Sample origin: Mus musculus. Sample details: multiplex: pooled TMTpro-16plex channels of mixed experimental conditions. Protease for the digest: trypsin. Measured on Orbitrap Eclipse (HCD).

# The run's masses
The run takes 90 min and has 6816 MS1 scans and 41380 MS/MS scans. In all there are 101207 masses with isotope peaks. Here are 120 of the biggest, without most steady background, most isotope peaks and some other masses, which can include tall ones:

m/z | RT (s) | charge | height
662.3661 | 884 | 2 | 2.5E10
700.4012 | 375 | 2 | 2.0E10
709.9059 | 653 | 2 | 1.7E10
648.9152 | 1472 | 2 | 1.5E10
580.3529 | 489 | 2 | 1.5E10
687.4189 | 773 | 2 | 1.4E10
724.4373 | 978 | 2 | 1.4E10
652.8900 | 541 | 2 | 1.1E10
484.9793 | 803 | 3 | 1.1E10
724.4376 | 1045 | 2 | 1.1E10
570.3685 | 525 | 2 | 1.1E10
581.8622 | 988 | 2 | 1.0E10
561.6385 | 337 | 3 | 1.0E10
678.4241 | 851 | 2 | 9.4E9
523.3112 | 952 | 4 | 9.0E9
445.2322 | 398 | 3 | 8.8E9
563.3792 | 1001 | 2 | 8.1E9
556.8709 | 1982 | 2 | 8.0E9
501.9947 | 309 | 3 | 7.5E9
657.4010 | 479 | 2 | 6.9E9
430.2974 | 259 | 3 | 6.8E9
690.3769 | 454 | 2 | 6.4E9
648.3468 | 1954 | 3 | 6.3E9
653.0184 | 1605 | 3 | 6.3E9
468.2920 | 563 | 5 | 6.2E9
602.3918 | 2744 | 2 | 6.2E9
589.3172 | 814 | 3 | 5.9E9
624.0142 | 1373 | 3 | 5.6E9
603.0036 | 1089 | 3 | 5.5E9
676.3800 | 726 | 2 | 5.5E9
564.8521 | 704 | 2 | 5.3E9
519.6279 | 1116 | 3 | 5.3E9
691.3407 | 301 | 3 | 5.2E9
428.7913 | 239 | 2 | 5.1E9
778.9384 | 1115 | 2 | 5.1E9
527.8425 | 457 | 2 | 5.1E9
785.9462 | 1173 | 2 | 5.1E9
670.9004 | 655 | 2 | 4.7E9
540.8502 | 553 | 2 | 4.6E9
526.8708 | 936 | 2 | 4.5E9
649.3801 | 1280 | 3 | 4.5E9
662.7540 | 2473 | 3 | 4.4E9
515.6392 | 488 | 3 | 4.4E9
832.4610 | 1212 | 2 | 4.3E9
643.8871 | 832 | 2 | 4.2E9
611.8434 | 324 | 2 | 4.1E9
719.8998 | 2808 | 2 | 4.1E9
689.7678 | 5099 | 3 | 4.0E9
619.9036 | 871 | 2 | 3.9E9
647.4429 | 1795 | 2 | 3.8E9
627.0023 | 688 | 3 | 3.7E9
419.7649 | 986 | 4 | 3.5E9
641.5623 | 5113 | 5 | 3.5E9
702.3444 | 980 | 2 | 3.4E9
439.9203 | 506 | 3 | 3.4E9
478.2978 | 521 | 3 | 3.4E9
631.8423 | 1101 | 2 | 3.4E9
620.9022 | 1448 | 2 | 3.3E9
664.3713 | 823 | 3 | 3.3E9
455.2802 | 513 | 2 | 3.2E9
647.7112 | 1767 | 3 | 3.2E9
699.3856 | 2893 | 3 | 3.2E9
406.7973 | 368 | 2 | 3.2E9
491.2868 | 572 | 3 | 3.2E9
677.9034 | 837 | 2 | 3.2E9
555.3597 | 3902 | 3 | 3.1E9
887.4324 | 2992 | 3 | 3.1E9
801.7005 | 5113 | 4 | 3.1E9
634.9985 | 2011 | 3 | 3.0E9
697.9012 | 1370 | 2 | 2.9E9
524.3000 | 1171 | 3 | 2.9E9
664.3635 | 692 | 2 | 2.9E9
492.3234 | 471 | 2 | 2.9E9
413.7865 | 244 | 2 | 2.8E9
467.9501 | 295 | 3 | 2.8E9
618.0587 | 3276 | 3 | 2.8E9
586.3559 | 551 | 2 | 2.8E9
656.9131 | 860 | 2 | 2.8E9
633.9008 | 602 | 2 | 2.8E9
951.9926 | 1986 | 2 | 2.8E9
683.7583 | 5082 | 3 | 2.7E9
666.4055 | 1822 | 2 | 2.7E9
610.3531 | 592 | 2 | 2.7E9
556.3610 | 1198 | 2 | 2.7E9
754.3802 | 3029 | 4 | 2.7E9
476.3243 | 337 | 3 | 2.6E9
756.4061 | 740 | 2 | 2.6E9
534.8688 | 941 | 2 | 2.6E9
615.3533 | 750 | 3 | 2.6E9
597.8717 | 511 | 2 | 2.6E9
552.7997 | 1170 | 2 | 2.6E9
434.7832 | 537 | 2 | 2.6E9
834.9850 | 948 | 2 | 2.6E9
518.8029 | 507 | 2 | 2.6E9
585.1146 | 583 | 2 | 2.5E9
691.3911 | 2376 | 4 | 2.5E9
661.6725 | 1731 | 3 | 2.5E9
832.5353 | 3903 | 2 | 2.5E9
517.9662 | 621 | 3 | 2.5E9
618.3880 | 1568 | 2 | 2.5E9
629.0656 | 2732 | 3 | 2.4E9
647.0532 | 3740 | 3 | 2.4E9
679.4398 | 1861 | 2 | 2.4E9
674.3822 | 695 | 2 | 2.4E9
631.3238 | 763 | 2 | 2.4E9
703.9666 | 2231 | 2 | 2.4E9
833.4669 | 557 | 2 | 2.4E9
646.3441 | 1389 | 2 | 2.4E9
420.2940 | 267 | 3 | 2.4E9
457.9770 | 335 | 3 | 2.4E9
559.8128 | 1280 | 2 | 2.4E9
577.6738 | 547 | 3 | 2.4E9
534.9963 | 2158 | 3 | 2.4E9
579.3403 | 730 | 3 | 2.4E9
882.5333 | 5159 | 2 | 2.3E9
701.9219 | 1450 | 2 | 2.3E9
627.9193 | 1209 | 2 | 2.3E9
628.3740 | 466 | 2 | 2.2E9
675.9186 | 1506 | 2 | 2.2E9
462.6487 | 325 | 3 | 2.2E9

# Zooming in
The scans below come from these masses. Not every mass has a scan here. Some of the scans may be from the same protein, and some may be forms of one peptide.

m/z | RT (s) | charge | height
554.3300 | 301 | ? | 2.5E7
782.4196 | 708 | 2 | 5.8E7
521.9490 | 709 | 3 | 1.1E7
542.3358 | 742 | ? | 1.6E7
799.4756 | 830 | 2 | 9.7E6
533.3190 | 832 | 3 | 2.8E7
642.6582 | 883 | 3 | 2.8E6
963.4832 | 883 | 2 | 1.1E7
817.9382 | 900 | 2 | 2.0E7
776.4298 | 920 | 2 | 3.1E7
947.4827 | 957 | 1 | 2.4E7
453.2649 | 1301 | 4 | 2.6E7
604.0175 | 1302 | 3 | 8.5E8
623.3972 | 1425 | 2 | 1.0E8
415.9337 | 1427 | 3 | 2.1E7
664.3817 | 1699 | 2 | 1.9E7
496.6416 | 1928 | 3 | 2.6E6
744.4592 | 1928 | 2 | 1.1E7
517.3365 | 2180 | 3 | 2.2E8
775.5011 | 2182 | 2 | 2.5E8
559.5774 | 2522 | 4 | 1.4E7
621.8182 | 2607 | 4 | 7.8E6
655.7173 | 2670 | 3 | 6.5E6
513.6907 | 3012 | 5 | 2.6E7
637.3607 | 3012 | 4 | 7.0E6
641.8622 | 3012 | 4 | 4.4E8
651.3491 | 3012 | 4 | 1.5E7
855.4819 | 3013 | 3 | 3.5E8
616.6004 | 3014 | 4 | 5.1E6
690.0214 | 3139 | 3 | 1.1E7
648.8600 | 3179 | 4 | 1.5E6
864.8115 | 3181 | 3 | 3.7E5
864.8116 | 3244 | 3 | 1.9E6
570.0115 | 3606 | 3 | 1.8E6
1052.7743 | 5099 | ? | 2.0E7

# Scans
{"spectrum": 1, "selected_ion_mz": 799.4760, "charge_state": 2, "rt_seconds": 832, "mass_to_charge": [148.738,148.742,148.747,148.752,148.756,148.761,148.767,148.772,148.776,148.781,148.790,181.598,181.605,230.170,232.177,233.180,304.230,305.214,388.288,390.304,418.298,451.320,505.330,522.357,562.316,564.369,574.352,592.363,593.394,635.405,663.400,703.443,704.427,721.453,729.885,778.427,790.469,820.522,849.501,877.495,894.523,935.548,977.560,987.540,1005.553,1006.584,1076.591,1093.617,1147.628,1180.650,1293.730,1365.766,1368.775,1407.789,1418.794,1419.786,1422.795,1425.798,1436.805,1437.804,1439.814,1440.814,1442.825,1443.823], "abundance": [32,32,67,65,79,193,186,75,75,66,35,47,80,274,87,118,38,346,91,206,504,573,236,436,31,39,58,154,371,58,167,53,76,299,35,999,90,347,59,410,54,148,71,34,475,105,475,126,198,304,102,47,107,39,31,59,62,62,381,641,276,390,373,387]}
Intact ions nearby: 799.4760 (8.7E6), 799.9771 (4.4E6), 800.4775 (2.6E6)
Match: [+304.2071]-LSSADVQAAK[+304.2071]
Est. probability: 0.99
Identified fragments: 305.21 [whole tag], 390.30 [a1], 418.30 [b1], 451.32 [y1], 505.33 [b2], 522.36 [y2], 564.37 [a3], 574.35 [b3-18], 592.36 [b3], 593.39 [y3], 635.41 [a4], 663.40 [b4], 703.44 [y4-18], 704.43 [y4-17], 721.45 [y4], 778.43 [b5], 790.47 [p-18^2+], 820.52 [y5], 849.50 [a6], 877.50 [b6], 935.55 [y6], 977.56 [a7], 987.54 [b7-18], 1005.55 [b7], 1006.58 [y7], 1076.59 [b8], 1093.62 [y8], 1147.63 [b9], 1180.65 [y9]

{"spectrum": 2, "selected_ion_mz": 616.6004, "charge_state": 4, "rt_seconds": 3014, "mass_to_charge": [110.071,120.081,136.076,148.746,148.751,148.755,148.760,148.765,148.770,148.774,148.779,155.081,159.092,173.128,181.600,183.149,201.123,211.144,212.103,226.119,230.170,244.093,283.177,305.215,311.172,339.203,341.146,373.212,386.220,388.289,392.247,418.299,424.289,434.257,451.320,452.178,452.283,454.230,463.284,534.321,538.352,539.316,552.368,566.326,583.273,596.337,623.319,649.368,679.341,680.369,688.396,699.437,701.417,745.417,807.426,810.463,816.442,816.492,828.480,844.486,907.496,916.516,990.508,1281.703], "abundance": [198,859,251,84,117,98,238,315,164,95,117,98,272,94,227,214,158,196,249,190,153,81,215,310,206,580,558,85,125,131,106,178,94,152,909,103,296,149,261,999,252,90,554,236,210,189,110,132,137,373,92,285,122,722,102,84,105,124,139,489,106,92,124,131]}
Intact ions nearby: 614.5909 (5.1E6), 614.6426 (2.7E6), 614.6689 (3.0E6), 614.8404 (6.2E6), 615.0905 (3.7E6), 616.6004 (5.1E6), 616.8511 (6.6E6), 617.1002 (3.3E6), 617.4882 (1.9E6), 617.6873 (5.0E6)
Match: [+304.2071]-SAAPGGVPLQPQDLEFTK[+304.2071]
Est. probability: 0.99
Identified fragments: 120.08 [immonium F], 212.10 [internal-PGG], 226.12 [internal-APG], 305.22 [whole tag], 311.17 [internal-PGGV], 339.20 [internal-PLQ], 341.15 [internal-PQD], 392.25 [b1], 451.32 [y1], 454.23 [internal-PQDL], 463.28 [b2], 534.32 [b3], 552.37 [y2], 583.27 [internal-PQDLE], 679.34 [internal-PLQPQD], 688.40 [b5], 699.44 [y3], 745.42 [b6], 816.49 [a7], 828.48 [y4], 844.49 [b7], 1281.70 [y8]

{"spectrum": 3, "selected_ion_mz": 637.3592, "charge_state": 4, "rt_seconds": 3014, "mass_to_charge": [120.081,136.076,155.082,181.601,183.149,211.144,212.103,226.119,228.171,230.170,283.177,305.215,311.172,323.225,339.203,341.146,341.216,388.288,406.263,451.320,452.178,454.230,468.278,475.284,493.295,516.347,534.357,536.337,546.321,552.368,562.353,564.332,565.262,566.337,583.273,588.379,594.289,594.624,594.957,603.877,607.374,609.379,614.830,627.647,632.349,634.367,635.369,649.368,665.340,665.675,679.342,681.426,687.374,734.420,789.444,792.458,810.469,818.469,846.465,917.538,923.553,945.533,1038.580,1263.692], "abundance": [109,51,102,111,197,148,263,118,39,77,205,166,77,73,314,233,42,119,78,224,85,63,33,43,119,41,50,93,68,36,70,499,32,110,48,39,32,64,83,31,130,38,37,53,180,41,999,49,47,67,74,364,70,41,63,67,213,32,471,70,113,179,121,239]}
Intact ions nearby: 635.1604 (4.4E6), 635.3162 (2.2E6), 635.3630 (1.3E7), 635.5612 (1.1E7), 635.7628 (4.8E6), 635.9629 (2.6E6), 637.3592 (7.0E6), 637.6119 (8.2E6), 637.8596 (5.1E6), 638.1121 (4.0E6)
Match: [+304.2071]-TSAAPGGVPLQPQDLEFT[-18.0106]K[+304.2071]
Est. probability: 0.90
Identified fragments: 120.08 [immonium F], 155.08 [internal-PG], 183.15 [internal-PL-28], 211.14 [internal-PL], 212.10 [internal-PGG], 226.12 [internal-QP], 305.22 [whole tag], 311.17 [internal-PGGV], 339.20 [internal-PLQ], 341.15 [internal-PQD], 341.22 [y3^2+], 406.26 [b1], 451.32 [y1], 454.23 [internal-PQDL], 475.28 [b2-18], 493.30 [b2], 516.35 [y2-18], 534.36 [y2], 536.34 [a3], 546.32 [b3-18], 564.33 [b3], 583.27 [internal-PQDLE], 607.37 [a4], 632.35 [y8^2+], 635.37 [b4], 679.34 [internal-PLQPQD], 681.43 [y3], 687.37 [y9-18^2+], 789.44 [b6], 792.46 [y4-18], 810.47 [y4], 818.47 [a7], 846.47 [b7], 917.54 [a8], 923.55 [y5], 945.53 [b8], 1038.58 [y6], 1263.69 [y8]

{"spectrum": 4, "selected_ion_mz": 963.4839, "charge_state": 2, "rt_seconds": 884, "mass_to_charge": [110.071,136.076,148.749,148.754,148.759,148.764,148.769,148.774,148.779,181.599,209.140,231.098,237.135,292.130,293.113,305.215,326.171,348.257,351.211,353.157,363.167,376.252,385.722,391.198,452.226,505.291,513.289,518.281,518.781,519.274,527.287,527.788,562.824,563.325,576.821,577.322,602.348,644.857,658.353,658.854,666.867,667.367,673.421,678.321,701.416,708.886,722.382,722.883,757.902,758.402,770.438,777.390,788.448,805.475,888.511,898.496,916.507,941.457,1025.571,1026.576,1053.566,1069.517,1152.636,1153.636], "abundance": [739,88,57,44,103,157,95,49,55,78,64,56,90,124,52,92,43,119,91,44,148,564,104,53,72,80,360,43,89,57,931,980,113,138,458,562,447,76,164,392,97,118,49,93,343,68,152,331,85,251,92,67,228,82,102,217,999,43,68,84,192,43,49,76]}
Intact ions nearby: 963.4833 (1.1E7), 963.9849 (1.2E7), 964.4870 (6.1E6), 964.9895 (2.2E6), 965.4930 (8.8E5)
Match: [+304.2071]-APEVSQHVYQAYET
Est. probability: 0.99
Identified fragments: 110.07 [immonium H], 136.08 [immonium Y], 209.14 [internal-HV-28], 231.10 [y2-18], 237.14 [internal-HV], 292.13 [internal-YQ], 293.11 [internal-YE], 305.22 [whole tag], 326.17 [internal-PEV], 348.26 [a1], 353.16 [internal-SQH], 363.17 [internal-YQA], 376.25 [b1], 391.20 [internal-VYQ], 452.23 [internal-VSQH], 518.28 [b7-18^2+], 527.29 [b7^2+], 527.79 [b7^2+ isotope], 576.82 [b8^2+], 577.32 [b8^2+ isotope], 602.35 [b3], 658.35 [b9^2+], 673.42 [a4], 678.32 [internal-PEVSQH], 701.42 [b4], 722.38 [b10^2+], 757.90 [b11^2+], 770.44 [b5-18], 788.45 [b5], 888.51 [a6], 898.50 [b6-18], 916.51 [b6], 1025.57 [a7], 1026.58 [a7 isotope], 1053.57 [b7], 1152.64 [b8]

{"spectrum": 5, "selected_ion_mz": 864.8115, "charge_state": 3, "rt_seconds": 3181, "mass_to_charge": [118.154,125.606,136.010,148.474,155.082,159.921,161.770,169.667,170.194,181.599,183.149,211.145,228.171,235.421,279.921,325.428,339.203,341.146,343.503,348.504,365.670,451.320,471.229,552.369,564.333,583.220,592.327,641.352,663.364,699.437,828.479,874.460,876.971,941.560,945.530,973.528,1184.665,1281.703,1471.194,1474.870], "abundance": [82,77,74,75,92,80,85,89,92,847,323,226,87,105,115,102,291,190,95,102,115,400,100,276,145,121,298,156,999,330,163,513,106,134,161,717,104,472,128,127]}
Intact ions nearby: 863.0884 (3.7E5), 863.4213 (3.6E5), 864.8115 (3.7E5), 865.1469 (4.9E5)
Compared with scan 2, the neutral mass is about 129.04 Da heavier. The peaks in common include scan 2's y1, y2, y3, y4 and y8. Shifted by that mass: scan 2's b2 to 592.33 (b3 here), b3 to 663.36 (b4 here), b6 to 874.46 (b7 here), b7 to 973.53 (b8 here).
Match: [+304.2071]-TS[+27.9949]AAPGGVPLQPQDLEFTK[+304.2071]
Est. probability: 0.60
Other possibilities: [+304.2071]-T[+27.9949]SAAPGGVPLQPQDLEFTK[+304.2071] (0.25)
Identified fragments, assuming the first: 155.08 [internal-PG], 183.15 [internal-PL-28], 211.15 [internal-PL], 339.20 [internal-PLQ], 341.15 [internal-PQD], 451.32 [y1], 552.37 [y2], 564.33 [a3], 592.33 [b3], 641.35 [y8^2+], 663.36 [b4], 699.44 [y3], 828.48 [y4], 874.46 [b7], 941.56 [y5], 945.53 [a8], 973.53 [b8], 1281.70 [y8]

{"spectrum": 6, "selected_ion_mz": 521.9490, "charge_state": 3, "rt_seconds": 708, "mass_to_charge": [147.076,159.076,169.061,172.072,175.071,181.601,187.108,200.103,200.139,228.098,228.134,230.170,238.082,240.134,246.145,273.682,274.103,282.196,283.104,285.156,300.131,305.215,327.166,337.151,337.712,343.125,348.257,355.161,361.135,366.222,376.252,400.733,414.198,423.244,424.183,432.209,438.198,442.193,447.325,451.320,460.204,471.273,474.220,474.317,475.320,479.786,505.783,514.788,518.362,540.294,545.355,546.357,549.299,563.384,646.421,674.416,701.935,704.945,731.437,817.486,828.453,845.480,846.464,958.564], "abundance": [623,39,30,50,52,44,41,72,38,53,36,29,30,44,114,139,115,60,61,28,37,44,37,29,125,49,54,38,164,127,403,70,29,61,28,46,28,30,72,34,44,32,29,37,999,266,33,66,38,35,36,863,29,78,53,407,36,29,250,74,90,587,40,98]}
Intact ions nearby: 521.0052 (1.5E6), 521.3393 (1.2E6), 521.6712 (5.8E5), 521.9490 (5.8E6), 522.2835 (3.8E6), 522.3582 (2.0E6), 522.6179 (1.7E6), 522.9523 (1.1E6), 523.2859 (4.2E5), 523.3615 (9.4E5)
Match: [+304.2071]-AVAQGNLSSADVQ
Est. probability: 0.99
Identified fragments: 147.08 [y1], 159.08 [internal-SA], 172.07 [internal-GN], 175.07 [internal-SS], 200.10 [internal-AQ], 228.13 [y2-18], 246.15 [y2], 274.10 [internal-SAD], 285.16 [internal-GNL], 300.13 [internal-QGN], 305.22 [whole tag], 348.26 [a1], 361.14 [internal-SSAD], 376.25 [b1], 414.20 [y4-18], 432.21 [y4], 447.33 [a2], 475.32 [b2], 518.36 [a3], 546.36 [b3], 646.42 [a4], 674.42 [b4], 731.44 [b5], 817.49 [a6], 828.45 [b6-17], 845.48 [b6], 958.56 [b7]

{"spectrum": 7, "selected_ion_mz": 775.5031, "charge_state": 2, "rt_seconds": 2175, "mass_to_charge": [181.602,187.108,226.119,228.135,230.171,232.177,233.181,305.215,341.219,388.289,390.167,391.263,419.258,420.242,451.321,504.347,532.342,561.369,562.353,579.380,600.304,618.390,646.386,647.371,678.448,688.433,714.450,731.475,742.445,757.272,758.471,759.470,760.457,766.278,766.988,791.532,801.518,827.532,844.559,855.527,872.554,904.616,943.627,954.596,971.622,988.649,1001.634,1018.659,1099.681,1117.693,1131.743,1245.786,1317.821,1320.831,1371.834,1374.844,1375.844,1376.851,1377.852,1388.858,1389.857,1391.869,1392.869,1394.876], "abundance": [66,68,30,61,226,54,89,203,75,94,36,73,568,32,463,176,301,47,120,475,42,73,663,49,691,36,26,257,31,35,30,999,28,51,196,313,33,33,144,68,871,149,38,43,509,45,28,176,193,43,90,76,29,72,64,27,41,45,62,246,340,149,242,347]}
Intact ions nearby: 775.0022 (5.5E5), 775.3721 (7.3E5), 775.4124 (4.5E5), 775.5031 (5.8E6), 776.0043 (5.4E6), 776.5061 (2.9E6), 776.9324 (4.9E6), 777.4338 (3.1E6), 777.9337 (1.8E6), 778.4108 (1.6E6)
Match: [+304.2071]-NINLIVQK[+304.2071]
Est. probability: 0.99
Identified fragments: 228.14 [internal-IN], 305.22 [whole tag], 341.22 [internal-INL], 391.26 [a1], 419.26 [b1], 451.32 [y1], 504.35 [a2], 532.34 [b2], 561.37 [y2-18], 562.35 [y2-17], 579.38 [y2], 618.39 [a3], 646.39 [b3], 678.45 [y3], 731.48 [a4], 742.45 [b4-17], 759.47 [b4], 766.99 [p-17^2+], 791.53 [y4], 844.56 [a5], 855.53 [b5-17], 872.55 [b5], 904.62 [y5], 943.63 [a6], 954.60 [b6-17], 971.62 [b6], 1001.63 [y6-17], 1018.66 [y6], 1099.68 [b7], 1131.74 [y7]

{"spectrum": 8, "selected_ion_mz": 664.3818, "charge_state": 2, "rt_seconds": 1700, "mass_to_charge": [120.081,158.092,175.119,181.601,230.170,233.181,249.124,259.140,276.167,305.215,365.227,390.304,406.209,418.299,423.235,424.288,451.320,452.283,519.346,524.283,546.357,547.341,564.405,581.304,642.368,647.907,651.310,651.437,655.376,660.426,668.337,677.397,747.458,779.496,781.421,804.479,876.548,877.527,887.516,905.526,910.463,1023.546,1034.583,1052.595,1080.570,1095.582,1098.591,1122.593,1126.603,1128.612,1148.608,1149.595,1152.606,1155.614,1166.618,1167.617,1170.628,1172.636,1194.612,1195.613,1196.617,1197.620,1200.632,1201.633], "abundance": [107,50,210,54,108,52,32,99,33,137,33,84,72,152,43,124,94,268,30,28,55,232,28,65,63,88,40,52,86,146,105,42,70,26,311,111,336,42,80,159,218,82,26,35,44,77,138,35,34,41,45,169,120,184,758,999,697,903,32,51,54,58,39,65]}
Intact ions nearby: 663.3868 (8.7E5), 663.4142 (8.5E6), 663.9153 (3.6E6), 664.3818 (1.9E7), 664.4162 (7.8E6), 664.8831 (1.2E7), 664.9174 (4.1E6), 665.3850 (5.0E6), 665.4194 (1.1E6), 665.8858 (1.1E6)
Match: [+304.2071]-LEISGTFTR
Est. probability: 0.99
Identified fragments: 120.08 [immonium F], 158.09 [y1-17], 175.12 [y1], 259.14 [y2-17], 276.17 [y2], 305.22 [whole tag], 390.30 [a1], 406.21 [y3-17], 418.30 [b1], 423.24 [y3], 519.35 [a2], 524.28 [y4], 547.34 [b2], 581.30 [y5], 651.31 [y6-17], 655.38 [p-18^2+], 660.43 [b3], 668.34 [y6], 747.46 [b4], 781.42 [y7], 804.48 [b5], 877.53 [a6], 887.52 [b6-18], 905.53 [b6], 910.46 [y8], 1034.58 [b7-18], 1052.60 [b7]

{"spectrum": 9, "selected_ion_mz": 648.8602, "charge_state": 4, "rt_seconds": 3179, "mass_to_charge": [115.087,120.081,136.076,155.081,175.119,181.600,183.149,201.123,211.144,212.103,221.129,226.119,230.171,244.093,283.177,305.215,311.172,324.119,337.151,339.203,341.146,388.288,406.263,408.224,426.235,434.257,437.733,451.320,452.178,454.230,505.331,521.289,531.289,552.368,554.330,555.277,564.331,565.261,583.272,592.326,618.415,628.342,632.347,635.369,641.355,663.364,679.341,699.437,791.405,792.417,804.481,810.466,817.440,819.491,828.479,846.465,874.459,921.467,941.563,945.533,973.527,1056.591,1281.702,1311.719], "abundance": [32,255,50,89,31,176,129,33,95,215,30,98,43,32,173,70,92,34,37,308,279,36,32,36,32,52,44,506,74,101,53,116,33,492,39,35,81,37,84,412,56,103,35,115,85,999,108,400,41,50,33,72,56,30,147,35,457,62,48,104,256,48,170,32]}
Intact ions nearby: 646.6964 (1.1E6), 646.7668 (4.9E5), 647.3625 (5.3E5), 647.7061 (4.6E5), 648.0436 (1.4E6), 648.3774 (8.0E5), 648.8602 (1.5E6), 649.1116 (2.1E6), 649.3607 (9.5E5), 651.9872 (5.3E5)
Relative to scan 2, the neutral mass is about 129.04 Da heavier. Recurring here: that scan's y1, y2, y3, y4 and y8. Moved by the same mass: that scan's b1 to 521.29 (b2 here), b2 to 592.33 (b3 here), b3 to 663.36 (b4 here), b5 to 817.44 (b6 here), b6 to 874.46 (b7 here).
Match: [+304.2071]-TS[+27.9949]AAPGGVPLQPQDLEFTK[+304.2071]
Est. probability: 0.50
Other possibilities: [+304.2071]-T[+27.9949]SAAPGGVPLQPQDLEFTK[+304.2071] (0.35)
Identified fragments, assuming the first: 120.08 [immonium F], 155.08 [internal-PG], 183.15 [internal-PL-28], 211.14 [internal-PL], 212.10 [internal-PGG], 226.12 [internal-QP], 244.09 [internal-QD], 305.22 [whole tag], 311.17 [internal-PGGV], 339.20 [internal-PLQ], 341.15 [internal-PQD], 406.26 [b1], 408.22 [internal-PGGVP], 451.32 [y1], 454.23 [internal-PQDL], 521.29 [b2], 552.37 [y2], 564.33 [a3], 583.27 [internal-PQDLE], 592.33 [b3], 632.35 [y8-18^2+], 635.37 [a4], 641.36 [y8^2+], 663.36 [b4], 679.34 [internal-PLQPQD], 699.44 [y3], 810.47 [y4-18], 817.44 [b6], 828.48 [y4], 846.47 [a7], 874.46 [b7], 941.56 [y5], 945.53 [a8], 973.53 [b8], 1056.59 [y6], 1281.70 [y8], 1311.72 [b11]

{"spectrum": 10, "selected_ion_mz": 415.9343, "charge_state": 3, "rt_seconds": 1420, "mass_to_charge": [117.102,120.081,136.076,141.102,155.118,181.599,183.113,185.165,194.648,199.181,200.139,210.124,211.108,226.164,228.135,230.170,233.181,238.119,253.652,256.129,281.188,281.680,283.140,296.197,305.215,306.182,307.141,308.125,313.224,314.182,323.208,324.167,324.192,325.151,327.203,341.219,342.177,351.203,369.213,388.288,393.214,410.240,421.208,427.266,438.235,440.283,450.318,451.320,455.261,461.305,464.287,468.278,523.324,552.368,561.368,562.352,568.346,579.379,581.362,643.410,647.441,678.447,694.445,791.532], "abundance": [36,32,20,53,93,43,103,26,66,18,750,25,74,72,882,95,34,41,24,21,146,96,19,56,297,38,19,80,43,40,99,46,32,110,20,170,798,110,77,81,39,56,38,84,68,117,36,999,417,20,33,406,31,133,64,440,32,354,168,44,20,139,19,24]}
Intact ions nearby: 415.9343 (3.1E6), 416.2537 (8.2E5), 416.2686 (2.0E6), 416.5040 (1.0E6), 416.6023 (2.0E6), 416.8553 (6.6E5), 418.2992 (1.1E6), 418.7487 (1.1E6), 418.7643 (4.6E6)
Against scan 7, this peptide measures about 304.21 Da lighter. The peaks in common include scan 7's y1, y2, y3 and y4. Moved by the same mass: scan 7's b2 to 228.14, b3 to 342.18, b4 to 455.26, b5 to 568.35.
Match: NINLIVQK[+304.2071]
Est. probability: 0.99
Identified fragments: 200.14 [a2], 210.12 [b2-18], 211.11 [b2-17], 226.16 [y1^2+], 228.14 [b2], 281.68 [y2-17^2+], 305.22 [whole tag], 314.18 [a3], 324.17 [b3-18], 325.15 [b3-17], 341.22 [internal-INL], 342.18 [b3], 427.27 [a4], 438.24 [b4-17], 451.32 [y1], 455.26 [b4], 561.37 [y2-18], 562.35 [y2-17], 568.35 [b5], 579.38 [y2], 678.45 [y3], 791.53 [y4]

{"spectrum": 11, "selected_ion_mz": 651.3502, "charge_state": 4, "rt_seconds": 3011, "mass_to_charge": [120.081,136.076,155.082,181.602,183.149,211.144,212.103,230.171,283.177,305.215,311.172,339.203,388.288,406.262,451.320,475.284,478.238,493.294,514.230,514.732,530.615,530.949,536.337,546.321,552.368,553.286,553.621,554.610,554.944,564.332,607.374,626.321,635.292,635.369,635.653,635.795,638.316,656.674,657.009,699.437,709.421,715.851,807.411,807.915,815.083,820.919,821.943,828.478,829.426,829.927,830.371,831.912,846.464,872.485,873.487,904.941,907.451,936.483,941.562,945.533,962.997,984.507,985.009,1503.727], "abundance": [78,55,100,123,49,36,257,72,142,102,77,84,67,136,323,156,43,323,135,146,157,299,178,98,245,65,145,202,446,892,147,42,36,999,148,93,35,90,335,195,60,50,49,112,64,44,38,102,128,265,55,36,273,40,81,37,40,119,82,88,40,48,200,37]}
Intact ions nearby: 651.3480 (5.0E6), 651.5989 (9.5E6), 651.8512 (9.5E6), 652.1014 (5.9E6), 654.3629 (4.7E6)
Compared with scan 3, this peptide measures about 55.96 Da heavier. Shared peaks include that scan's b1, b2, b3, b4, b7, b8 and y1.
Match: [+304.2071]-TSAAPGGVPLQPQDLEFTK[+304.2071] with a potassium ion in place of a proton (+37.956 Da) (unlocalised)
Est. probability: 0.90
Identified fragments: 120.08 [immonium F], 155.08 [internal-PG], 183.15 [internal-PL-28], 211.14 [internal-PL], 212.10 [internal-PGG], 305.22 [whole tag], 311.17 [internal-PGGV], 339.20 [internal-PLQ], 406.26 [b1], 451.32 [y1], 475.28 [b2-18], 493.29 [b2], 536.34 [a3], 546.32 [b3-18], 552.37 [y2], 564.33 [b3], 607.37 [a4], 635.37 [b4], 699.44 [y3], 715.85 [y9-17^2+], 820.92 [y11-17^2+], 828.48 [y4], 829.43 [y11^2+], 846.46 [b7], 941.56 [y5], 945.53 [b8], 984.51 [y15^2+]

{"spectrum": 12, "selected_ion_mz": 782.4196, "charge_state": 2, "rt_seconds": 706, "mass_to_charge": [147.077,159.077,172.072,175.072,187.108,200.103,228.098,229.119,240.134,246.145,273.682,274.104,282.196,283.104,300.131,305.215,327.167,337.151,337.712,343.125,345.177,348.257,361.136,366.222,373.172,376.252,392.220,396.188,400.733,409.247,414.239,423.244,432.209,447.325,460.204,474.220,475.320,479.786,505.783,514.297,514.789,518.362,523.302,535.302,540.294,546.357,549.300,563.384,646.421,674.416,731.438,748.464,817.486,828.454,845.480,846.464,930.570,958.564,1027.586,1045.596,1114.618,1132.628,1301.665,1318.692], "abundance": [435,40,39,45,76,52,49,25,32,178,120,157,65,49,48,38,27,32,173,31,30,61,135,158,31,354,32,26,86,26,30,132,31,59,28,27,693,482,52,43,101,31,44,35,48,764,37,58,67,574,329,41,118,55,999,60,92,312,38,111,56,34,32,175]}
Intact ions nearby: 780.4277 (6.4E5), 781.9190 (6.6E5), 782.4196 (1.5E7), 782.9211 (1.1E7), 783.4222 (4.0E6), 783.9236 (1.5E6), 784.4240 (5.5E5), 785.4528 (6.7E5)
Same neutral mass as scan 6, in a different charge state and at about the same time. Shared peaks include that scan's b3, b4, b5, b6, b7, y1, y2 and y4.
Match: [+304.2071]-AVAQGNLSSADVQ
Est. probability: 0.99
Identified fragments: 147.08 [y1], 159.08 [internal-SA], 172.07 [internal-GN], 175.07 [internal-SS], 200.10 [internal-AQ], 229.12 [y2-17], 246.15 [y2], 274.10 [internal-SAD], 300.13 [internal-QGN], 305.22 [whole tag], 348.26 [a1], 361.14 [internal-SSAD], 373.17 [internal-SADV], 376.25 [b1], 432.21 [y4], 447.33 [a2], 475.32 [b2], 518.36 [a3], 546.36 [b3], 646.42 [a4], 674.42 [b4], 731.44 [b5], 817.49 [a6], 828.45 [b6-17], 845.48 [b6], 930.57 [a7], 958.56 [b7], 1027.59 [b8-18], 1045.60 [b8], 1114.62 [b9-18], 1132.63 [b9], 1301.67 [b11-17], 1318.69 [b11]

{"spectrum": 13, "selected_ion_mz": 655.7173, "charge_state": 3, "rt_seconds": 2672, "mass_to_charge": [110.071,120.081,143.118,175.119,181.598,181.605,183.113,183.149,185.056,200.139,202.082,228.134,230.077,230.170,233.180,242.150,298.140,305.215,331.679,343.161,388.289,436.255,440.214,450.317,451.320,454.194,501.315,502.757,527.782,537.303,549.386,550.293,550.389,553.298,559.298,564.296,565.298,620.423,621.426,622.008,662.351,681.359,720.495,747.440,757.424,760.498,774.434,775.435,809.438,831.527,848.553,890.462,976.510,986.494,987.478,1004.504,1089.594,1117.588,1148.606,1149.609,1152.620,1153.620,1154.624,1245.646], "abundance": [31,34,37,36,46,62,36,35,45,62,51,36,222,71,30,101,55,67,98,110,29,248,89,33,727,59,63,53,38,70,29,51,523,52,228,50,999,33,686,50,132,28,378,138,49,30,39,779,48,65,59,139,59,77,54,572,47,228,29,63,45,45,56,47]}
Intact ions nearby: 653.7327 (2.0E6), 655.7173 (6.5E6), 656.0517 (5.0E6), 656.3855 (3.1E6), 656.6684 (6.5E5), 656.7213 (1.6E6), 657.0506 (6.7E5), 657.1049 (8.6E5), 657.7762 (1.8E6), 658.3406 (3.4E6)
Match: [+304.2071]-MEPLN[+0.9840]NLQVAVK[+304.2071]
Est. probability: 0.98
Identified fragments: 200.14 [internal-NL-28], 202.08 [internal-N[+0.9840]N-28], 228.13 [internal-NL], 230.08 [internal-N[+0.9840]N], 242.15 [internal-LQ], 305.22 [whole tag], 343.16 [internal-LN[+0.9840]N], 436.26 [b1], 440.21 [internal-PLN[+0.9840]N], 451.32 [y1], 537.30 [a2], 550.39 [y2], 553.30 [internal-PLN[+0.9840]NL], 565.30 [b2], 621.43 [y3], 662.35 [b3], 681.36 [internal-PLN[+0.9840]NLQ], 720.50 [y4], 747.44 [a4], 757.42 [b4-18], 775.44 [b4], 831.53 [y5-17], 848.55 [y5], 890.46 [b5], 976.51 [a6], 986.49 [b6-18], 987.48 [b6-17], 1004.50 [b6], 1089.59 [a7], 1117.59 [b7], 1245.65 [b8]

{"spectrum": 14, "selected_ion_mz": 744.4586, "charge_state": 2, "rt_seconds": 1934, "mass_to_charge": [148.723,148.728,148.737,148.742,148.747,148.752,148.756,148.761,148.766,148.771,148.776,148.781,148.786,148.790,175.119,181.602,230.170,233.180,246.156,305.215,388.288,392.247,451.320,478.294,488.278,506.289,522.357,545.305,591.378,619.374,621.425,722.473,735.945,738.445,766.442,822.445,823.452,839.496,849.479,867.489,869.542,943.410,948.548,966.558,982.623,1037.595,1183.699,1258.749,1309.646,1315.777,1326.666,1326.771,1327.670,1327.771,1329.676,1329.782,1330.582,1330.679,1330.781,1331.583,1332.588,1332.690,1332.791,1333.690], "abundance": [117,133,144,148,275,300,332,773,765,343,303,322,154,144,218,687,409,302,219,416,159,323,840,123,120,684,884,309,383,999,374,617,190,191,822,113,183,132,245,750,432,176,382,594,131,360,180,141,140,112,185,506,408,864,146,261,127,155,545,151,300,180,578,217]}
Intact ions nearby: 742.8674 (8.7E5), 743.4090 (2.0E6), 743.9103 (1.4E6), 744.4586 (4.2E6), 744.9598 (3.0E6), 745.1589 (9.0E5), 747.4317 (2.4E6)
Match: [+304.2071]-SNIFTVAK[+304.2071]
Est. probability: 0.99
Identified fragments: 305.22 [whole tag], 392.25 [b1], 451.32 [y1], 478.29 [a2], 488.28 [b2-18], 506.29 [b2], 522.36 [y2], 591.38 [a3], 619.37 [b3], 621.43 [y3], 722.47 [y4], 735.95 [p-17^2+], 738.45 [a4], 766.44 [b4], 839.50 [a5], 849.48 [b5-18], 867.49 [b5], 869.54 [y5], 948.55 [b6-18], 966.56 [b6], 982.62 [y6], 1037.60 [b7]

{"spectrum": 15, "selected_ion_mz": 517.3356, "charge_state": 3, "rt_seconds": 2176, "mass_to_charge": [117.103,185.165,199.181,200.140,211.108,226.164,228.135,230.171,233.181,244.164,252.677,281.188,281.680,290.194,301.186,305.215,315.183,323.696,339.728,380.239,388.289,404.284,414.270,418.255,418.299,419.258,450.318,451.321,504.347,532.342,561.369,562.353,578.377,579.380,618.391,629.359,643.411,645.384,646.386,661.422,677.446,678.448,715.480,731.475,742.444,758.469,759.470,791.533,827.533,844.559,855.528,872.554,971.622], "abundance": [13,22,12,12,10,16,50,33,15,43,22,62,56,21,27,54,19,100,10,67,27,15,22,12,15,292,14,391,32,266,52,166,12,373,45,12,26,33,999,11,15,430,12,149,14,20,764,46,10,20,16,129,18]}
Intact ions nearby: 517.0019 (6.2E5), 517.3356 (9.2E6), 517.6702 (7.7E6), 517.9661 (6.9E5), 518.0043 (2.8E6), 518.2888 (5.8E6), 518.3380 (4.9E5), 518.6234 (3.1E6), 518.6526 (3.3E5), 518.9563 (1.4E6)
Same neutral mass as scan 7, in a different charge state and at about the same time. The peaks in common include that scan's b3, b4, b5, b6, y1, y2, y3 and y4.
Match: [+304.2071]-NINLIVQK[+304.2071]
Est. probability: 0.99
Identified fragments: 200.14 [internal-IN-28], 226.16 [y1^2+], 228.14 [internal-IN], 281.68 [y2-17^2+], 290.19 [y2^2+], 305.22 [whole tag], 339.73 [y3^2+], 419.26 [b1], 451.32 [y1], 504.35 [a2], 532.34 [b2], 561.37 [y2-18], 562.35 [y2-17], 579.38 [y2], 618.39 [a3], 629.36 [b3-17], 646.39 [b3], 661.42 [y3-17], 678.45 [y3], 731.48 [a4], 742.44 [b4-17], 759.47 [b4], 791.53 [y4], 844.56 [a5], 855.53 [b5-17], 872.55 [b5], 971.62 [b6]

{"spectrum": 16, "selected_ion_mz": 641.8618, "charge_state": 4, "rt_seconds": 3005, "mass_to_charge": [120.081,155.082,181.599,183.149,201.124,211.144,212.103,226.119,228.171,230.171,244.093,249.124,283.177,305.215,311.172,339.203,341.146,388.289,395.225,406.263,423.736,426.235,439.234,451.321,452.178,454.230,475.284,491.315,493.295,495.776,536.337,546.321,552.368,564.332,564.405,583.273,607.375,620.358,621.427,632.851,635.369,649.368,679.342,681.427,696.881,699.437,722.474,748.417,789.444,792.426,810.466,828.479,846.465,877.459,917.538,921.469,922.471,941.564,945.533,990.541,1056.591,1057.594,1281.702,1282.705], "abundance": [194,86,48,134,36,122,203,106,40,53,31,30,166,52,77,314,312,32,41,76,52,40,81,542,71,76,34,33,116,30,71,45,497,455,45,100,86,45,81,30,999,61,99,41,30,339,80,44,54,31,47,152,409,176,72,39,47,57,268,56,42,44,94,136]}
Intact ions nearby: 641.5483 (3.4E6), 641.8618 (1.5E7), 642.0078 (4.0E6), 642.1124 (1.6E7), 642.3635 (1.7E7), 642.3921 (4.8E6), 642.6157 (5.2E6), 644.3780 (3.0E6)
Against scan 3, this peptide measures about 18.01 Da heavier. Shared peaks include scan 3's b1, b2, b3, b4, b6, b7, b8 and y1. Shifted by that mass: that scan's y2 to 552.37, y3 to 699.44, y4 to 828.48, y5 to 941.56, y6 to 1056.59.
Match: [+304.2071]-TSAAPGGVPLQPQDLEFTK[+304.2071]
Est. probability: 0.99
Identified fragments: 120.08 [immonium F], 155.08 [internal-PG], 183.15 [internal-PL-28], 211.14 [internal-PL], 212.10 [internal-PGG], 226.12 [internal-QP], 244.09 [internal-QD], 249.12 [internal-FT], 305.22 [whole tag], 311.17 [internal-PGGV], 339.20 [internal-PLQ], 341.15 [internal-PQD], 406.26 [b1], 451.32 [y1], 454.23 [internal-PQDL], 475.28 [b2-18], 493.30 [b2], 536.34 [a3], 546.32 [b3-18], 552.37 [y2], 564.33 [b3], 583.27 [internal-PQDLE], 607.38 [a4], 635.37 [b4], 679.34 [internal-PLQPQD], 681.43 [y3-18], 699.44 [y3], 789.44 [b6], 810.47 [y4-18], 828.48 [y4], 846.47 [b7], 917.54 [a8], 941.56 [y5], 945.53 [b8], 1056.59 [y6], 1057.59 [y6 isotope], 1281.70 [y8], 1282.71 [y8 isotope]

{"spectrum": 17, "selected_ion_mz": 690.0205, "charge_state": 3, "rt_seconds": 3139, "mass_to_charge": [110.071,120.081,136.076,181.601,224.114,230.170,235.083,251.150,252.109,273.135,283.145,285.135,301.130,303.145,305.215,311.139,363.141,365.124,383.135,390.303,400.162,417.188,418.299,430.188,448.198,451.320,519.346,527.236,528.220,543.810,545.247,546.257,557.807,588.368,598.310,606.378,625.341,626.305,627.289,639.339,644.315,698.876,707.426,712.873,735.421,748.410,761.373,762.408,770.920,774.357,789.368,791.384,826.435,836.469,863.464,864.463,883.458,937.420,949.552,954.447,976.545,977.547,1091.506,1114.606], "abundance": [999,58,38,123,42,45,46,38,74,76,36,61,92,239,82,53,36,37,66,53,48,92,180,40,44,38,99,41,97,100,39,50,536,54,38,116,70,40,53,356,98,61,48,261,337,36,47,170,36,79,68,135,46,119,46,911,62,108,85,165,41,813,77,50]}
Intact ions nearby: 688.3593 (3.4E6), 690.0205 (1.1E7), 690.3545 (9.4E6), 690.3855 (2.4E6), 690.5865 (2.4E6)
Match: [+304.2071]-ITSEELHYFVQNHF
Est. probability: 0.99
Identified fragments: 110.07 [immonium H], 120.08 [immonium F], 136.08 [immonium Y], 224.11 [internal-NH-28], 251.15 [internal-LH], 252.11 [internal-NH], 273.14 [internal-HY-28], 283.15 [internal-YF-28], 285.14 [y2-18], 301.13 [internal-HY], 303.15 [y2], 305.22 [whole tag], 311.14 [internal-YF], 390.30 [a1], 400.16 [y3-17], 417.19 [y3], 418.30 [b1], 448.20 [internal-HYF], 519.35 [b2], 527.24 [y4-18], 528.22 [y4-17], 545.25 [y4], 546.26 [y8^2+], 557.81 [b7^2+], 588.37 [b3-18], 606.38 [b3], 627.29 [y5-17], 639.34 [b8^2+], 644.32 [y5], 707.43 [a4], 712.87 [b9^2+], 735.42 [b4], 762.41 [b10^2+], 774.36 [y6-17], 791.38 [y6], 826.44 [b11^2+], 836.47 [a5], 864.46 [b5], 883.46 [b12^2+], 937.42 [y7-17], 949.55 [a6], 954.45 [y7], 977.55 [b6], 1091.51 [y8], 1114.61 [b7]

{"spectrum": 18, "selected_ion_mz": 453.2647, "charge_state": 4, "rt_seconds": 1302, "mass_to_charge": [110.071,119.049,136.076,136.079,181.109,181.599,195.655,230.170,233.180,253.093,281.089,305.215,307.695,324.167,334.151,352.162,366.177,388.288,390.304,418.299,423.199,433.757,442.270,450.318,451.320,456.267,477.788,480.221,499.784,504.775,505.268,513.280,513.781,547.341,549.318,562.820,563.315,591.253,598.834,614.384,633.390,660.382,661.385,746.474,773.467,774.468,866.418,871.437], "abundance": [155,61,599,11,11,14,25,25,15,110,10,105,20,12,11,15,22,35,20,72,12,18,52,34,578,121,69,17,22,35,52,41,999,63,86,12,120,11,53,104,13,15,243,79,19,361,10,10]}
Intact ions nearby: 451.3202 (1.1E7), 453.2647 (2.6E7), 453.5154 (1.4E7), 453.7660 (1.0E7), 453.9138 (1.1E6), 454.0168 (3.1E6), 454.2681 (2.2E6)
Match: [+304.2071]-IENLHDVAYK[+304.2071]
Est. probability: 0.99
Identified fragments: 110.07 [immonium H], 136.08 [immonium Y], 253.09 [internal-HD], 305.22 [whole tag], 307.70 [y2^2+], 352.16 [internal-HDV], 366.18 [internal-LHD], 390.30 [a1], 418.30 [b1], 423.20 [internal-HDVA], 451.32 [y1], 456.27 [b5^2+], 480.22 [internal-NLHD], 504.78 [b6-18^2+], 505.27 [b6-17^2+], 513.78 [b6^2+], 547.34 [b2], 563.32 [b7^2+], 598.83 [b8^2+], 614.38 [y2], 633.39 [a3], 661.39 [b3], 746.47 [a4], 774.47 [b4]

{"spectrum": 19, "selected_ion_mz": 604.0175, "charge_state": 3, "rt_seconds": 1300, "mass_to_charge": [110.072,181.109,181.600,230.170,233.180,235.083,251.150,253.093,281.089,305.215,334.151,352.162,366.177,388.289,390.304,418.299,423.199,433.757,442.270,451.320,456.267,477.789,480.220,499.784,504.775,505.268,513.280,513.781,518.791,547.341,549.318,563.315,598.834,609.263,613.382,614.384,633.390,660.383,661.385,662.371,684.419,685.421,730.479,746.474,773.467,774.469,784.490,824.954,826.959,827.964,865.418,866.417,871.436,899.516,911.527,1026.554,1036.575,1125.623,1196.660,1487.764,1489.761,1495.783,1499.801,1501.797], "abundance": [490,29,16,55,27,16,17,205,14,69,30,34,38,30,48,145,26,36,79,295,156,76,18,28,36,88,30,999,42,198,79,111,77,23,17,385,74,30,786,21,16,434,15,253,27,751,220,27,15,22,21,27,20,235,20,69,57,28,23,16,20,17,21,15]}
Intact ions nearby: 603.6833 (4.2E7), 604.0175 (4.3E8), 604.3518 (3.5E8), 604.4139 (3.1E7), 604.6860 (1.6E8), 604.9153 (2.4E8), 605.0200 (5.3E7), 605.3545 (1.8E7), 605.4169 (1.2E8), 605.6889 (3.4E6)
The same neutral mass as scan 18, in a different charge state and at about the same time. Recurring here: scan 18's b3, b4, b5^2+, b6^2+, b7^2+, b8^2+, y1 and y2.
Match: [+304.2071]-IENLHDVAYK[+304.2071]
Est. probability: 0.99
Identified fragments: 110.07 [immonium H], 251.15 [internal-LH], 253.09 [internal-HD], 305.22 [whole tag], 352.16 [internal-HDV], 366.18 [internal-LHD], 390.30 [a1], 418.30 [b1], 423.20 [internal-HDVA], 451.32 [y1], 456.27 [b5^2+], 480.22 [internal-NLHD], 504.78 [b6-18^2+], 505.27 [b6-17^2+], 513.78 [b6^2+], 518.79 [y6^2+], 547.34 [b2], 563.32 [b7^2+], 598.83 [b8^2+], 614.38 [y2], 633.39 [a3], 661.39 [b3], 685.42 [y3], 746.47 [a4], 774.47 [b4], 784.49 [y4], 899.52 [y5], 911.53 [b5], 1026.55 [b6], 1036.58 [y6], 1125.62 [b7], 1196.66 [b8]

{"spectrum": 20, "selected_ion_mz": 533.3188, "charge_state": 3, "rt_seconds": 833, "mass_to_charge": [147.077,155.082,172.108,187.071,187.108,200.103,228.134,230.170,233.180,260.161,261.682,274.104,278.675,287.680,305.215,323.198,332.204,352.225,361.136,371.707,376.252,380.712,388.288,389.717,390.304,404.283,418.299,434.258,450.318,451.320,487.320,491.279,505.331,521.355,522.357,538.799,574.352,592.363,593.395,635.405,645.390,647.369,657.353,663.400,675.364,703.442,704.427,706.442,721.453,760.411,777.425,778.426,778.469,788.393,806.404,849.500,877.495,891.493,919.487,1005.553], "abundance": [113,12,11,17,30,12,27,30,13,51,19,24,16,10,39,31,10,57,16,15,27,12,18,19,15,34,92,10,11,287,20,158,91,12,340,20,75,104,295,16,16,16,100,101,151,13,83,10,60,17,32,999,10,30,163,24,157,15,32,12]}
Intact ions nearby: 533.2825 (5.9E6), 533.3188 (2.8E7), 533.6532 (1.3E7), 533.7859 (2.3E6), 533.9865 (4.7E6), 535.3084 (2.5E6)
Same neutral mass as scan 1, in a different charge state and at about the same time. Shared peaks include that scan's b4, b5, b6, b7, y1, y2, y3 and y4.
Match: [+304.2071]-LSSADVQAAK[+304.2071]
Est. probability: 0.99
Identified fragments: 172.11 [internal-QA-28], 187.07 [internal-AD], 200.10 [internal-QA], 228.13 [internal-VQ], 261.68 [y2^2+], 274.10 [internal-SAD], 305.22 [whole tag], 361.14 [internal-SSAD], 390.30 [a1], 418.30 [b1], 451.32 [y1], 487.32 [b2-18], 505.33 [b2], 522.36 [y2], 538.80 [y8-17^2+], 574.35 [b3-18], 592.36 [b3], 593.40 [y3], 635.41 [a4], 645.39 [b4-18], 663.40 [b4], 703.44 [y4-18], 704.43 [y4-17], 721.45 [y4], 760.41 [b5-18], 778.43 [b5], 849.50 [a6], 877.50 [b6], 1005.55 [b7]

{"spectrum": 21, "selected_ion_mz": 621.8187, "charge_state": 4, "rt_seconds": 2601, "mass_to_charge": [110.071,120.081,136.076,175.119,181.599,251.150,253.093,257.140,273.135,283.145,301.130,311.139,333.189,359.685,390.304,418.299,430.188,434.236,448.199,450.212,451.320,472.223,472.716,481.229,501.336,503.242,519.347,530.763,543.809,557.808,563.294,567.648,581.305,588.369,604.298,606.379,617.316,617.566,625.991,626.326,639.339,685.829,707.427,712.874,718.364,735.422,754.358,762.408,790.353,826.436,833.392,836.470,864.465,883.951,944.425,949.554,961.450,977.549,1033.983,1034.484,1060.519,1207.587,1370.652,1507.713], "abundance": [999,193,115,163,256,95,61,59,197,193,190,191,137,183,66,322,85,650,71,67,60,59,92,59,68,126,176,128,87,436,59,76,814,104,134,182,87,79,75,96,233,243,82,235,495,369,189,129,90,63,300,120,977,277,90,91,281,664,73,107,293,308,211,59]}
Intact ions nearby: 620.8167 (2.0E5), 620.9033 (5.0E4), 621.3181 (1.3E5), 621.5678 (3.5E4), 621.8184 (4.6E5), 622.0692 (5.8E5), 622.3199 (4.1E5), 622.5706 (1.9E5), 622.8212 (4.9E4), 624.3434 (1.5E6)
Compared with scan 17, the neutral mass is about 416.21 Da heavier. Recurring here: that scan's b4, b5, b6, b7^2+, b8^2+, b9^2+, b10^2+ and b11^2+. Moved by the same mass: scan 17's y3 to 833.39 (y7 here), y4 to 961.45 (y8 here), y5 to 1060.52 (y9 here), y6 to 1207.59 (y10 here), y7 to 1370.65 (y11 here).
Match: [+304.2071]-ITSEELHYFVQN[+0.9840]HFTSAR
Est. probability: 0.99
Identified fragments: 110.07 [immonium H], 120.08 [immonium F], 136.08 [immonium Y], 175.12 [y1], 251.15 [internal-LH], 253.09 [internal-N[+0.9840]H], 273.14 [internal-HY-28], 283.15 [internal-YF-28], 301.13 [internal-HY], 311.14 [internal-YF], 333.19 [y3], 359.69 [y6^2+], 390.30 [a1], 418.30 [b1], 434.24 [y4], 448.20 [internal-HYF], 472.22 [y8-18^2+], 472.72 [y8-17^2+], 481.23 [y8^2+], 501.34 [b2-18], 503.24 [y12^3+], 519.35 [b2], 530.76 [y9^2+], 557.81 [b7^2+], 563.29 [y5-18], 581.31 [y5], 588.37 [b3-18], 604.30 [y10^2+], 606.38 [b3], 617.32 [p-18^4+], 617.57 [p-17^4+], 639.34 [b8^2+], 685.83 [y11^2+], 707.43 [a4], 712.87 [b9^2+], 718.36 [y6], 735.42 [b4], 754.36 [y12^2+], 762.41 [b10^2+], 826.44 [b11^2+], 833.39 [y7], 836.47 [a5], 864.47 [b5], 883.95 [b12^2+], 944.43 [y8-17], 949.55 [a6], 961.45 [y8], 977.55 [b6], 1033.98 [y17^2+], 1034.48 [y17^2+ isotope], 1060.52 [y9], 1207.59 [y10], 1370.65 [y11], 1507.71 [y12]

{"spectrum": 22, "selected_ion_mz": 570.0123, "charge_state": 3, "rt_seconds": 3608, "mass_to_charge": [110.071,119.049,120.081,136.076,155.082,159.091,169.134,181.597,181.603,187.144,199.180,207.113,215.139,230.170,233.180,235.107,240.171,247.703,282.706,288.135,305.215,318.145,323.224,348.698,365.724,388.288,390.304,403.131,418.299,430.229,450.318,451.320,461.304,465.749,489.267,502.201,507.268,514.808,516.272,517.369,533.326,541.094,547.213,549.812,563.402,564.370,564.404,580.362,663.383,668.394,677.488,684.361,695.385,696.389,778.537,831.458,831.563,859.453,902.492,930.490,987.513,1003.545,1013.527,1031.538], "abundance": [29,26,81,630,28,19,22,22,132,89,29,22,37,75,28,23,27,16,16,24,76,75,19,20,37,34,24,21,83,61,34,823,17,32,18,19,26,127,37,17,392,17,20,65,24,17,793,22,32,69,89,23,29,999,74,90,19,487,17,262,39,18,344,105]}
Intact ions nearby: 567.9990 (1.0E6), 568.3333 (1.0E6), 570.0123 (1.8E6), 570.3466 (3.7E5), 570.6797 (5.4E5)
Match: [+304.2071]-LDYYATLLK[+304.2071]
Est. probability: 0.99
Identified fragments: 136.08 [immonium Y], 187.14 [internal-TL-28], 207.11 [internal-YA-28], 215.14 [internal-TL], 235.11 [internal-YA], 282.71 [y2^2+], 305.22 [whole tag], 390.30 [a1], 418.30 [b1], 451.32 [y1], 533.33 [b2], 564.40 [y2], 668.39 [a3], 677.49 [y3], 696.39 [b3], 778.54 [y4], 831.46 [a4], 831.56 [y5-18], 859.45 [b4], 902.49 [a5], 930.49 [b5], 1003.55 [a6], 1013.53 [b6-18], 1031.54 [b6]

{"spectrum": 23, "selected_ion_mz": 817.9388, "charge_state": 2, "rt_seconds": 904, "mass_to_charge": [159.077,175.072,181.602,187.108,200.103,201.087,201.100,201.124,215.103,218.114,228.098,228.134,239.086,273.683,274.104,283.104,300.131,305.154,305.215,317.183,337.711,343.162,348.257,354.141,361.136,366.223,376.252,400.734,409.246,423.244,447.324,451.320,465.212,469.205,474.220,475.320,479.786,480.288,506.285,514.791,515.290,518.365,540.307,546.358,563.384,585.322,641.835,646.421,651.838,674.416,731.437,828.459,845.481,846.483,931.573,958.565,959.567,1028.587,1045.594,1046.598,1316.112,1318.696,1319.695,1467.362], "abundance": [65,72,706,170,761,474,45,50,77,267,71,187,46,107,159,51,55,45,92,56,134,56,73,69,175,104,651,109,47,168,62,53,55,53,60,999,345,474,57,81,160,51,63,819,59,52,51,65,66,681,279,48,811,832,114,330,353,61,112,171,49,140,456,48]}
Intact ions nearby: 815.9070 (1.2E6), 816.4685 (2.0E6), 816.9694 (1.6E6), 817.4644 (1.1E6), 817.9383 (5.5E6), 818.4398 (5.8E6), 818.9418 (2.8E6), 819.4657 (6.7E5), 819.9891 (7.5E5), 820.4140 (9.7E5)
Against scan 6, this peptide measures about 71.04 Da heavier. Shared peaks include scan 6's b1, b2, b3, b4, b5, b6 and b7. Shifted by that mass: that scan's y1 to 218.11 (y2 here), y2 to 317.18 (y3 here).
Match: [+304.2071]-AVAQGNLSSADVQA
Est. probability: 0.99
Identified fragments: 159.08 [internal-SA], 175.07 [internal-SS], 187.11 [internal-DV-28], 200.10 [y2-18], 201.09 [y2-17], 201.12 [internal-LS], 215.10 [internal-DV], 218.11 [y2], 228.13 [internal-NL], 274.10 [internal-SAD], 300.13 [internal-QGN], 305.22 [whole tag], 317.18 [y3], 343.16 [internal-DVQ], 348.26 [a1], 361.14 [internal-SSAD], 376.25 [b1], 447.32 [a2], 475.32 [b2], 518.37 [a3], 546.36 [b3], 646.42 [a4], 674.42 [b4], 731.44 [b5], 828.46 [b6-17], 845.48 [b6], 846.48 [b6 isotope], 958.57 [b7], 959.57 [b7 isotope], 1045.59 [b8], 1318.70 [b11]

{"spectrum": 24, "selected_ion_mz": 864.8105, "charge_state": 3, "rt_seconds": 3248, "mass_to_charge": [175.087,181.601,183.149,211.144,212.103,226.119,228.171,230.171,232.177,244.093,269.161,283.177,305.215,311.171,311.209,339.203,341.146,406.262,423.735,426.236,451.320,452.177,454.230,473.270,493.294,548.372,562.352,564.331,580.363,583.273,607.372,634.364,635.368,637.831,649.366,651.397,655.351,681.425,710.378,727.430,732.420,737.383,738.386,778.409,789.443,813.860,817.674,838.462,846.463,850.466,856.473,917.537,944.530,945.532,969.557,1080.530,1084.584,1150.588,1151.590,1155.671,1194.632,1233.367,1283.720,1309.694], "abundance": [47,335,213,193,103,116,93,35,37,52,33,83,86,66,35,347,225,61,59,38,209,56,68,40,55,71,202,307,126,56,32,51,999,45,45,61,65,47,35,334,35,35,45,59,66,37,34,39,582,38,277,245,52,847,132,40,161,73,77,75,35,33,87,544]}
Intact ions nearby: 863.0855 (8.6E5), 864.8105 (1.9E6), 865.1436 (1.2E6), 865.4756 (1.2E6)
Relative to scan 16, this peptide measures about 27.99 Da heavier. Shared peaks include scan 16's b1, b2, b3, b4, b6, b7, b8 and y1. Shifted by that mass: scan 16's y2 to 580.36, y3 to 727.43, y4 to 856.47, y5 to 969.56, y6 to 1084.58.
Match: [+304.2071]-TSAAPGGVPLQPQDLEFT[+27.9949]K[+304.2071]
Est. probability: 0.90
Identified fragments: 183.15 [internal-PL-28], 211.14 [internal-PL], 212.10 [internal-PGG], 226.12 [internal-QP], 244.09 [internal-QD], 305.22 [whole tag], 311.17 [internal-PGGV], 339.20 [internal-PLQ], 341.15 [internal-PQD], 406.26 [b1], 451.32 [y1], 454.23 [internal-PQDL], 493.29 [b2], 562.35 [y2-18], 564.33 [b3], 580.36 [y2], 583.27 [internal-PQDLE], 607.37 [a4], 635.37 [b4], 655.35 [y8^2+], 710.38 [y9-18^2+], 727.43 [y3], 732.42 [b5], 789.44 [b6], 838.46 [y4-18], 846.46 [b7], 856.47 [y4], 917.54 [a8], 945.53 [b8], 969.56 [y5], 1084.58 [y6], 1155.67 [b10], 1194.63 [y7-18], 1283.72 [b11], 1309.69 [y8]

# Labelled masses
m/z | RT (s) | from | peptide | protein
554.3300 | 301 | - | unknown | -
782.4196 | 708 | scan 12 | [+304.2071]-AVAQGNLSSADVQ | Uqcrc2
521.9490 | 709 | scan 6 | [+304.2071]-AVAQGNLSSADVQ | Uqcrc2
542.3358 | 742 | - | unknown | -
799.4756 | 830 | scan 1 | [+304.2071]-LSSADVQAAK[+304.2071] | Uqcrc2
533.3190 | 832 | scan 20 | [+304.2071]-LSSADVQAAK[+304.2071] | Uqcrc2
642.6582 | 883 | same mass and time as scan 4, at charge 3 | [+304.2071]-APEVSQHVYQAYET | Ap1b1
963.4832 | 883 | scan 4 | [+304.2071]-APEVSQHVYQAYET | Ap1b1
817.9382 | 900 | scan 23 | [+304.2071]-AVAQGNLSSADVQA | Uqcrc2
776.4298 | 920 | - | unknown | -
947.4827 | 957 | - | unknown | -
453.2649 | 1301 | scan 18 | [+304.2071]-IENLHDVAYK[+304.2071] | Uqcrc2
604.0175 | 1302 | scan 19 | [+304.2071]-IENLHDVAYK[+304.2071] | Uqcrc2
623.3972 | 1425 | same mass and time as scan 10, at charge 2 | NINLIVQK[+304.2071] | Ap1b1 (or a close relative)
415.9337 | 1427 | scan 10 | NINLIVQK[+304.2071] | Ap1b1 (or a close relative)
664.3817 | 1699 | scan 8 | [+304.2071]-LEISGTFTR | Ap1b1
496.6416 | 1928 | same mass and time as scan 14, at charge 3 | [+304.2071]-SNIFTVAK[+304.2071] | Ap1b1
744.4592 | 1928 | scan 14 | [+304.2071]-SNIFTVAK[+304.2071] | Ap1b1
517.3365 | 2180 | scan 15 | [+304.2071]-NINLIVQK[+304.2071] | Ap1b1 (or a close relative)
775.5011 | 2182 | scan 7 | [+304.2071]-NINLIVQK[+304.2071] | Ap1b1 (or a close relative)
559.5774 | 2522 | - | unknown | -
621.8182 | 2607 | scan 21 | [+304.2071]-ITSEELHYFVQN[+0.9840]HFTSAR | Uqcrc2
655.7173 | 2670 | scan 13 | [+304.2071]-MEPLN[+0.9840]NLQVAVK[+304.2071] | Ap1b1 (or a close relative)
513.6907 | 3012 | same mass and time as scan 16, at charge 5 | [+304.2071]-TSAAPGGVPLQPQDLEFTK[+304.2071] | Uqcrc2
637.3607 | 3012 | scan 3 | [+304.2071]-TSAAPGGVPLQPQDLEFT[-18.0106]K[+304.2071] | Uqcrc2
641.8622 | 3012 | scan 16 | [+304.2071]-TSAAPGGVPLQPQDLEFTK[+304.2071] | Uqcrc2
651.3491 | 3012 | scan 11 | [+304.2071]-TSAAPGGVPLQPQDLEFTK[+304.2071] plus a potassium ion in place of a proton (+37.956 Da), site not determined | Uqcrc2
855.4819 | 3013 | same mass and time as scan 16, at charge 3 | [+304.2071]-TSAAPGGVPLQPQDLEFTK[+304.2071] | Uqcrc2
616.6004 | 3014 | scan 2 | [+304.2071]-SAAPGGVPLQPQDLEFTK[+304.2071] | Uqcrc2
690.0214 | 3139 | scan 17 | [+304.2071]-ITSEELHYFVQNHF | Uqcrc2
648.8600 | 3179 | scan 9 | [+304.2071]-TS[+27.9949]AAPGGVPLQPQDLEFTK[+304.2071] (site uncertain) | Uqcrc2
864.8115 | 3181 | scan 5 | [+304.2071]-TS[+27.9949]AAPGGVPLQPQDLEFTK[+304.2071] (site uncertain) | Uqcrc2
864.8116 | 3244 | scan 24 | [+304.2071]-TSAAPGGVPLQPQDLEFT[+27.9949]K[+304.2071] | Uqcrc2
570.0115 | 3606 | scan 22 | [+304.2071]-LDYYATLLK[+304.2071] | Ap1b1
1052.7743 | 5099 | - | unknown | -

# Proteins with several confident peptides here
- Scans 1, 2, 3, 5, 6, 9, 11, 12, 16, 17, 18, 19, 20, 21, 23 and 24: 8 peptides of Cytochrome b-c1 complex subunit 2, mitochondrial (Uqcrc2, Q9DB77). These scans cover residues 24-42, 174-183, 200-217 and 360-375 of its 453 residues.
- Scans 4, 7, 8, 10, 13, 14, 15 and 22: 6 peptides of AP-1 complex subunit beta-1 (Ap1b1, O35643). These scans cover residues 274-282, 305-312, 729-737, 803-814, 877-884 and 926-939 of its 943 residues. 2 of the peptides could also come from a close relative.